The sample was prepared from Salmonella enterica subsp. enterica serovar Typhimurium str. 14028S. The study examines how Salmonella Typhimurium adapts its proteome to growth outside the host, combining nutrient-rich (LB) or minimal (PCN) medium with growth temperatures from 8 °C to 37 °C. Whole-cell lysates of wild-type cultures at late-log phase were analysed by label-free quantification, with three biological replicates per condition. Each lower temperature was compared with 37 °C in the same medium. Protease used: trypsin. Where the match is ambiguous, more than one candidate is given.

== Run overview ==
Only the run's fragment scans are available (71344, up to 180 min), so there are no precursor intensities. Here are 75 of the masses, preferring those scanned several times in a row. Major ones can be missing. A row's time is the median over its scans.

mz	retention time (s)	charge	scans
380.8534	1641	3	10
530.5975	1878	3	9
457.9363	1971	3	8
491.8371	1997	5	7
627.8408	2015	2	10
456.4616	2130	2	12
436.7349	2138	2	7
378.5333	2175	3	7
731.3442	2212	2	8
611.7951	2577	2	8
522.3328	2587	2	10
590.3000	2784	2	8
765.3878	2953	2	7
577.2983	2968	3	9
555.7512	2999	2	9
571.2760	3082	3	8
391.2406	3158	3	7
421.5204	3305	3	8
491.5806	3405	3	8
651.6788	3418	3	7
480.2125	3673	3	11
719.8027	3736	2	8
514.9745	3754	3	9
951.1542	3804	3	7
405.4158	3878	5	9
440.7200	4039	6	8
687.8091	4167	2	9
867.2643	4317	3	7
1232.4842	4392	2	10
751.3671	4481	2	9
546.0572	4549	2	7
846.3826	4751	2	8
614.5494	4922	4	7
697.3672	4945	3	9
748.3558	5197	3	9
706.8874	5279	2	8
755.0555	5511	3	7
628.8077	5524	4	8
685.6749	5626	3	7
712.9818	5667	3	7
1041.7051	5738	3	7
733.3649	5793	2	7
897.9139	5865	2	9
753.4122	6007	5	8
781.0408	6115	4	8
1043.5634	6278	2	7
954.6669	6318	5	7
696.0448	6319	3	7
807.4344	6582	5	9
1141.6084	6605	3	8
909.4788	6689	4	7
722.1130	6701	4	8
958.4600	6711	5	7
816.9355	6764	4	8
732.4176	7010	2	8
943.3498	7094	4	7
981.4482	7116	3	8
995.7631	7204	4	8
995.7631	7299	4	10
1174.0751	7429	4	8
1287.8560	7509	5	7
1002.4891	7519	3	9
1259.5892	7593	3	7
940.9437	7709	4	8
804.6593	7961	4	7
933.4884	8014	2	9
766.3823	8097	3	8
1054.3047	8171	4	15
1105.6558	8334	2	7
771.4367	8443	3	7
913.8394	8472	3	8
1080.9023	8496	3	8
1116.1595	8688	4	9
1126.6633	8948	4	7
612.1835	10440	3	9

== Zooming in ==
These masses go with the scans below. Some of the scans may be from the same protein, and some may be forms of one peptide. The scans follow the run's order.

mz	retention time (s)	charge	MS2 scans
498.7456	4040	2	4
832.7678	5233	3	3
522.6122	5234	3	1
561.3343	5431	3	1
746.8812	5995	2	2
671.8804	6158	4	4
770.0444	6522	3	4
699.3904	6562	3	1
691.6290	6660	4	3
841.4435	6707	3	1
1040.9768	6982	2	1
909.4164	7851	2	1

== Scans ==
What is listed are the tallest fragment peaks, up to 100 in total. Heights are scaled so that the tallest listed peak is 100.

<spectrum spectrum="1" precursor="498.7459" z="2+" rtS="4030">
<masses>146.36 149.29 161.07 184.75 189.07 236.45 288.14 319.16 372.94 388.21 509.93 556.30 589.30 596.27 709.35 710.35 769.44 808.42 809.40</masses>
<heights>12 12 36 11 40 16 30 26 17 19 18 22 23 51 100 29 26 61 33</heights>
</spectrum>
Likeliest peptide: GMVLNYN(deam)GK, 90%
Source protein: Elongation factor P-like protein (yeiP, P64046)
Labelled peaks: 319.16 [y(3)], 596.27 [y(5)], 709.35 [y(6)], 808.42 [y(7)], 189.07 [b(2)], 288.14 [b(3)], 161.07 [a(2)]

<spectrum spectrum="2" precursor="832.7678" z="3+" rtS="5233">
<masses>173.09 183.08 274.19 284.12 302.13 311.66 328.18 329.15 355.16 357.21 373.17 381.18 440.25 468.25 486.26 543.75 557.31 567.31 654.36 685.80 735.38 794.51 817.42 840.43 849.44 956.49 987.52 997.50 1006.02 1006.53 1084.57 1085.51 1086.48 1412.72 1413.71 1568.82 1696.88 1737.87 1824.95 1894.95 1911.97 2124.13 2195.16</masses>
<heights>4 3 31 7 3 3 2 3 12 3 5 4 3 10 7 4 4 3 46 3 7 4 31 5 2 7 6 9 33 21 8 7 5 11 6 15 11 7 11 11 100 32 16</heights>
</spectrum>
Likeliest peptide: EATALVSQQVRDNPGIYPPADVR, 99%
Source protein: Putrescine-binding periplasmic protein (potF, A0A0F6AZ49)
Labelled peaks: 274.19 [y(2)], 557.31 [y(5)], 654.36 [y(6)], 817.42 [y(7)], 987.52 [y(9)], 1084.57 [y(10)], 735.38 [y(13)^2], 1568.82 [y(14)], 1696.88 [y(15)], 1824.95 [y(16)], 1911.97 [y(17)], 956.49 [y(17)^2], 1006.02 [y(18)^2], 2124.13 [y(19)], 2195.16 [y(20)], 302.13 [b(3)], 373.17 [b(4)], 486.26 [b(5)], 1412.72 [b(13)], 840.43 [b(16)^2], 1894.95 [y(17)-NH3], 997.50 [y(18)-NH3^2], 183.08 [b(2)-H2O], 284.12 [b(3)-H2O], 355.16 [b(4)-H2O], 468.25 [b(5)-H2O], 567.31 [b(6)-H2O], 173.09 [a(2)], 357.21 [int. ATAL], 381.18 [int. PPAD]

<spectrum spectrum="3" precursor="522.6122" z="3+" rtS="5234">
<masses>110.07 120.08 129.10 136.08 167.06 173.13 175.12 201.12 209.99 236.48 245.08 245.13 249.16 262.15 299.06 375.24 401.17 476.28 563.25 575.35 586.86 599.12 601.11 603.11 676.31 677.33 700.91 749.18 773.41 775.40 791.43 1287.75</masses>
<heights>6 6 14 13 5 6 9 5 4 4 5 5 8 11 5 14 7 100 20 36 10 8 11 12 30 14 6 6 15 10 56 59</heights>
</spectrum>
Likeliest peptide: FKGDDIVDTVTLSR, 98%
Source protein: Elongation factor P-like protein (yeiP, P64046)
Labelled peaks: 175.12 [y(1)], 262.15 [y(2)], 375.24 [y(3)], 476.28 [y(4)], 575.35 [y(5)], 791.43 [y(7)], 563.25 [b(5)], 775.40 [b(7)], 245.13 [y(2)-NH3], 773.41 [y(7)-H2O], 173.13 [int. TV-CO], 201.12 [int. TV], 401.17 [int. GDDI], 120.08 [Imm-F]

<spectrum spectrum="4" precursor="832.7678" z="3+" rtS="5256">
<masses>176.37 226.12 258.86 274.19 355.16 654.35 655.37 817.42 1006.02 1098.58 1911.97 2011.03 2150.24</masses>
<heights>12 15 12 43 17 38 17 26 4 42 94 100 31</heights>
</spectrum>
Same precursor as scan 2 and at about the same time. Shared peaks include scan 2's y(2), y(7), y(17) and y(18)^2.
Likeliest peptide: EATALVSQQVRDNPGIYPPADVR, 60%
Source protein: Putrescine-binding periplasmic protein (potF, A0A0F6AZ49), if the peptide is right
Labelled peaks: 274.19 [y(2)], 817.42 [y(7)], 1911.97 [y(17)], 2011.03 [y(18)], 1006.02 [y(18)^2], 355.16 [b(4)-H2O]

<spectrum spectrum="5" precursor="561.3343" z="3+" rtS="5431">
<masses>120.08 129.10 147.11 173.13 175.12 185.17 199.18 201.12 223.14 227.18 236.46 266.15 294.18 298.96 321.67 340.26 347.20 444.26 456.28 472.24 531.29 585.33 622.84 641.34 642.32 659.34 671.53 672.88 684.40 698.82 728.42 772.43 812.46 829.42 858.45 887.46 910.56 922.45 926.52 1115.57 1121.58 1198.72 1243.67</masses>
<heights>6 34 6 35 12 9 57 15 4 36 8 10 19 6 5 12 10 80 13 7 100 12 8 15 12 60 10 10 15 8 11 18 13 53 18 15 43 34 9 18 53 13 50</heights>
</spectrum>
Likeliest peptide: LLIVKDIDIQSPTAR, 99%
Source protein: Elongation factor P-like protein (yeiP, P64046)
Labelled peaks: 175.12 [y(1)], 347.20 [y(3)], 444.26 [y(4)], 531.29 [y(5)], 266.15 [y(5)^2], 659.34 [y(6)], 772.43 [y(7)], 887.46 [y(8)], 1115.57 [y(10)], 1243.67 [y(11)], 227.18 [b(2)], 340.26 [b(3)], 910.56 [b(8)], 641.34 [y(6)-H2O], 642.32 [y(6)-NH3], 199.18 [a(2)], 456.28 [int. IVKD], 472.24 [int. KDID]

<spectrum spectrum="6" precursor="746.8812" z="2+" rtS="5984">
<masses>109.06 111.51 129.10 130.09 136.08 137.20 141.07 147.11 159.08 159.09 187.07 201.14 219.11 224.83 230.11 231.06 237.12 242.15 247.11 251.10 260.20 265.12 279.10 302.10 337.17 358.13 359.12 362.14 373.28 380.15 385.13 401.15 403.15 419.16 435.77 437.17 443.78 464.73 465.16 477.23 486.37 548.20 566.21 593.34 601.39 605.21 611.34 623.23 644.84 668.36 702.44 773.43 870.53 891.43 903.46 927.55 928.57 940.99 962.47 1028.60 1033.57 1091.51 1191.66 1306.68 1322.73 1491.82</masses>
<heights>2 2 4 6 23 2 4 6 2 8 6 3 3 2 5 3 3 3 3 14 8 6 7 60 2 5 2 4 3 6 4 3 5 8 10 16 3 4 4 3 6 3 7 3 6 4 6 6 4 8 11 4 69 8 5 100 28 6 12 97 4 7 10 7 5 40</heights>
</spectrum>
Likeliest peptide: ADDYTGPATDLLLK, 99%
Source protein: Putrescine-binding periplasmic protein (potF, A0A0F6AZ49)
Labelled peaks: 147.11 [y(1)], 260.20 [y(2)], 373.28 [y(3)], 486.37 [y(4)], 601.39 [y(5)], 702.44 [y(6)], 870.53 [y(8)], 435.77 [y(8)^2], 927.55 [y(9)], 1028.60 [y(10)], 1191.66 [y(11)], 1306.68 [y(12)], 187.07 [b(2)], 302.10 [b(3)], 465.16 [b(4)], 566.21 [b(5)], 623.23 [b(6)], 129.10 [y(1)-H2O], 130.09 [y(1)-NH3], 644.84 [y(12)-H2O^2], 548.20 [b(5)-H2O], 159.08 [a(2)], 437.17 [a(4)], 231.06 [int. DD], 237.12 [int. YT-CO], 247.11 [int. YT-H2O], 251.10 [int. DY-CO], 265.12 [int. YT], 279.10 [int. DY], 362.14 [int. DYT-H2O], 380.15 [int. DYT], 611.34 [int. PATDLL], 136.08 [Imm-Y]

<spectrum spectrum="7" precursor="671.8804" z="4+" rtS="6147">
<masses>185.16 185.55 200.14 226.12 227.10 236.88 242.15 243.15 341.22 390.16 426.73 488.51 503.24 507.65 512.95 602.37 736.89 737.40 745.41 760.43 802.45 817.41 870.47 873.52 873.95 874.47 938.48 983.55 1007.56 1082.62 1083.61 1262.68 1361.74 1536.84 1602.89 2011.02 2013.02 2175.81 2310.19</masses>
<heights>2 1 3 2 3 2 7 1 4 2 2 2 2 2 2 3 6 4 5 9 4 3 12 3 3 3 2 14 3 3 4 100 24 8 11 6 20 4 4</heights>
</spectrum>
Likeliest peptide: NKPATLSTGLVIQVPEYLSAGEKIR, 90%
Source protein: Elongation factor P-like protein (yeiP, P64046)
Labelled peaks: 602.37 [y(5)], 760.43 [y(7)], 873.52 [y(8)], 1262.68 [y(11)], 1361.74 [y(12)], 745.41 [y(13)^2], 1602.89 [y(14)], 243.15 [b(2)], 870.47 [b(9)], 983.55 [b(10)], 1082.62 [b(11)], 200.14 [y(3)-NH3^2], 736.89 [y(13)-NH3^2], 226.12 [b(2)-NH3], 426.73 [b(9)-H2O^2], 227.10 [int. PE], 242.15 [int. IQ], 341.22 [int. VIQ], 390.16 [int. PEY]

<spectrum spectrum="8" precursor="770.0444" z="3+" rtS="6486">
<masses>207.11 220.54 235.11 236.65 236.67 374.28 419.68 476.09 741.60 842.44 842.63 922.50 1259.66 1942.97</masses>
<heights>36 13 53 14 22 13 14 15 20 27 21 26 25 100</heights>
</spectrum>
Likeliest peptide: YAMPYMWATTGIGYNVDKVK, 60%
Source protein: Putrescine-binding periplasmic protein (potF, A0A0F6AZ49), if the peptide is right
Labelled peaks: 922.50 [y(8)], 1942.97 [y(17)], 235.11 [b(2)], 207.11 [a(2)]

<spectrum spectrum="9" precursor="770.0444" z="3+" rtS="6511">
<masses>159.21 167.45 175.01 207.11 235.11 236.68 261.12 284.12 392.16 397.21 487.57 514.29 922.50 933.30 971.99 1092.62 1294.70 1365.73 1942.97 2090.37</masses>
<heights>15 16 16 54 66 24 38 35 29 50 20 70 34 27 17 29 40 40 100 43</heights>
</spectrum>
Likeliest peptide: YAMPYMWATTGIGYNVDKVK, 90%
Source protein: Putrescine-binding periplasmic protein (potF, A0A0F6AZ49)
Labelled peaks: 922.50 [y(8)], 1294.70 [y(12)], 1365.73 [y(13)], 1942.97 [y(17)], 971.99 [y(17)^2], 235.11 [b(2)], 207.11 [a(2)], 261.12 [int. PY], 392.16 [int. MPY]

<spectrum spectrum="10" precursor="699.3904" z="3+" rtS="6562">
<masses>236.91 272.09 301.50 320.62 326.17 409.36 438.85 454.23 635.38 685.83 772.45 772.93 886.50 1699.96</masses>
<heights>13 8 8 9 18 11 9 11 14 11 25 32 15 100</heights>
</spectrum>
Likeliest peptide: (pyro)-QLTAGVFQPLDKSKLPGWK, 60%
Source protein: Putrescine-binding periplasmic protein (potF, A0A0F6AZ49), if the peptide is right
Labelled peaks: 772.45 [y(13)^2], 1699.96 [y(15)], 326.17 [b(3)], 454.23 [b(5)]

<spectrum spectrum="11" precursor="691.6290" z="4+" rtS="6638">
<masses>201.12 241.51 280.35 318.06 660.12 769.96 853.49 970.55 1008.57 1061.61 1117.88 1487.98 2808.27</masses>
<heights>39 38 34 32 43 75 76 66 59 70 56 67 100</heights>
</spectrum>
Likeliest peptide: AVLGDDAPVNSWDLVLKPENLEKLK, 60%
Source protein: Putrescine-binding periplasmic protein (potF, A0A0F6AZ49), if the peptide is right
Labelled peaks: 970.55 [y(8)], 769.96 [y(13)^2], 1061.61 [y(18)^2]

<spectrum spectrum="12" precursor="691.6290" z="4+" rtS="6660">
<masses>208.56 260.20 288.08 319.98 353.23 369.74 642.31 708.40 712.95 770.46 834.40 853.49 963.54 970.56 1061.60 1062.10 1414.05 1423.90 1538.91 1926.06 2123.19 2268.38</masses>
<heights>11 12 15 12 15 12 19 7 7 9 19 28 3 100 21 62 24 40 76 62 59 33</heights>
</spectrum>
Likeliest peptide: AVLGDDAPVNSWDLVLKPENLEKLK, 90%
Source protein: Putrescine-binding periplasmic protein (potF, A0A0F6AZ49)
Labelled peaks: 260.20 [y(2)], 970.56 [y(8)], 1423.90 [y(12)], 1538.91 [y(13)], 1926.06 [y(16)], 963.54 [y(16)^2], 1061.60 [y(18)^2], 642.31 [b(7)], 288.08 [int. GDD]

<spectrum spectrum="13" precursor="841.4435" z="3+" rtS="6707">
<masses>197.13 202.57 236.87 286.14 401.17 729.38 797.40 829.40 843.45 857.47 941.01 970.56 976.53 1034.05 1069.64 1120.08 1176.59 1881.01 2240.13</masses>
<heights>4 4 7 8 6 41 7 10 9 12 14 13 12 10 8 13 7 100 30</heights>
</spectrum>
Likeliest peptide: AVLGDDAPVNSWDLVLKPENLEK, 90%
Source protein: Putrescine-binding periplasmic protein (potF, A0A0F6AZ49)
Labelled peaks: 729.38 [y(6)], 857.47 [y(7)], 970.56 [y(8)], 1069.64 [y(9)], 1881.01 [y(16)], 941.01 [y(16)^2], 976.53 [y(17)^2], 1034.05 [y(18)^2], 1120.08 [y(20)^2], 1176.59 [y(21)^2], 197.13 [int. PV], 286.14 [int. LGD], 401.17 [int. LGDD]

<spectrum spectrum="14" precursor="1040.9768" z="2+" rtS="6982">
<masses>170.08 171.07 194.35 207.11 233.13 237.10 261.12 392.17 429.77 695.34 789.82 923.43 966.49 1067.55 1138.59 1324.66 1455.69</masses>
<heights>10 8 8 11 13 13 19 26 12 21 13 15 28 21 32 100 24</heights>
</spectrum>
Likeliest peptide: YAMPYMWATTGIGYNVDK, 90%
Source protein: Putrescine-binding periplasmic protein (potF, A0A0F6AZ49)
Labelled peaks: 695.34 [y(6)], 966.49 [y(9)], 1067.55 [y(10)], 1138.59 [y(11)], 1324.66 [y(12)], 1455.69 [y(13)], 207.11 [a(2)], 233.13 [int. PY-CO], 261.12 [int. PY], 392.17 [int. MPY]

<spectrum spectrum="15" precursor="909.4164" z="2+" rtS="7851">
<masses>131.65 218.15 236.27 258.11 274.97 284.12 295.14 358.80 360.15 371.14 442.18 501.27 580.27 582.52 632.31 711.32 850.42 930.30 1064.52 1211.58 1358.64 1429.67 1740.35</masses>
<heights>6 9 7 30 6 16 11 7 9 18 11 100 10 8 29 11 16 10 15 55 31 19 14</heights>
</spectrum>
Likeliest peptide: EGAMAFFDVFAMPADAK, 99%
Source protein: Putrescine-binding periplasmic protein (potF, A0A0F6AZ49)
Labelled peaks: 218.15 [y(2)], 501.27 [y(5)], 632.31 [y(6)], 850.42 [y(8)], 1064.52 [y(10)], 1211.58 [y(11)], 1358.64 [y(12)], 1429.67 [y(13)], 258.11 [b(3)], 371.14 [b(4)-H2O], 442.18 [b(5)-H2O], 284.12 [int. PAD]

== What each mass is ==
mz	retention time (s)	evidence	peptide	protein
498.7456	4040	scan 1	GMVLNYN(deam)GK	yeiP
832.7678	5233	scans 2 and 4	EATALVSQQVRDNPGIYPPADVR	potF
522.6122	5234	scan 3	FKGDDIVDTVTLSR	yeiP
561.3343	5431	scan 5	LLIVKDIDIQSPTAR	yeiP
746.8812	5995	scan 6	ADDYTGPATDLLLK	potF
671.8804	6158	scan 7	NKPATLSTGLVIQVPEYLSAGEKIR	yeiP
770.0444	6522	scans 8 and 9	YAMPYMWATTGIGYNVDKVK	potF
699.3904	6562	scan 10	(pyro)-QLTAGVFQPLDKSKLPGWK (uncertain)	potF, if the peptide is right
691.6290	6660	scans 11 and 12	AVLGDDAPVNSWDLVLKPENLEKLK	potF
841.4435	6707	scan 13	AVLGDDAPVNSWDLVLKPENLEK	potF
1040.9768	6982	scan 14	YAMPYMWATTGIGYNVDK	potF
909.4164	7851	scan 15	EGAMAFFDVFAMPADAK	potF

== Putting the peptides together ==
- Scans 1, 3, 5 and 7: 4 peptides of Elongation factor P-like protein (yeiP, P64046). These scans cover residues 10-33, 56-69 and 153-177 of its 190 residues.
- Scans 2, 6, 9, 12, 13, 14 and 15: 7 peptides of Putrescine-binding periplasmic protein (potF, A0A0F6AZ49). These scans cover residues 129-173, 203-216, 271-287 and 320-342 of its 370 residues. Scans 4, 8, 10 and 11 may belong here too.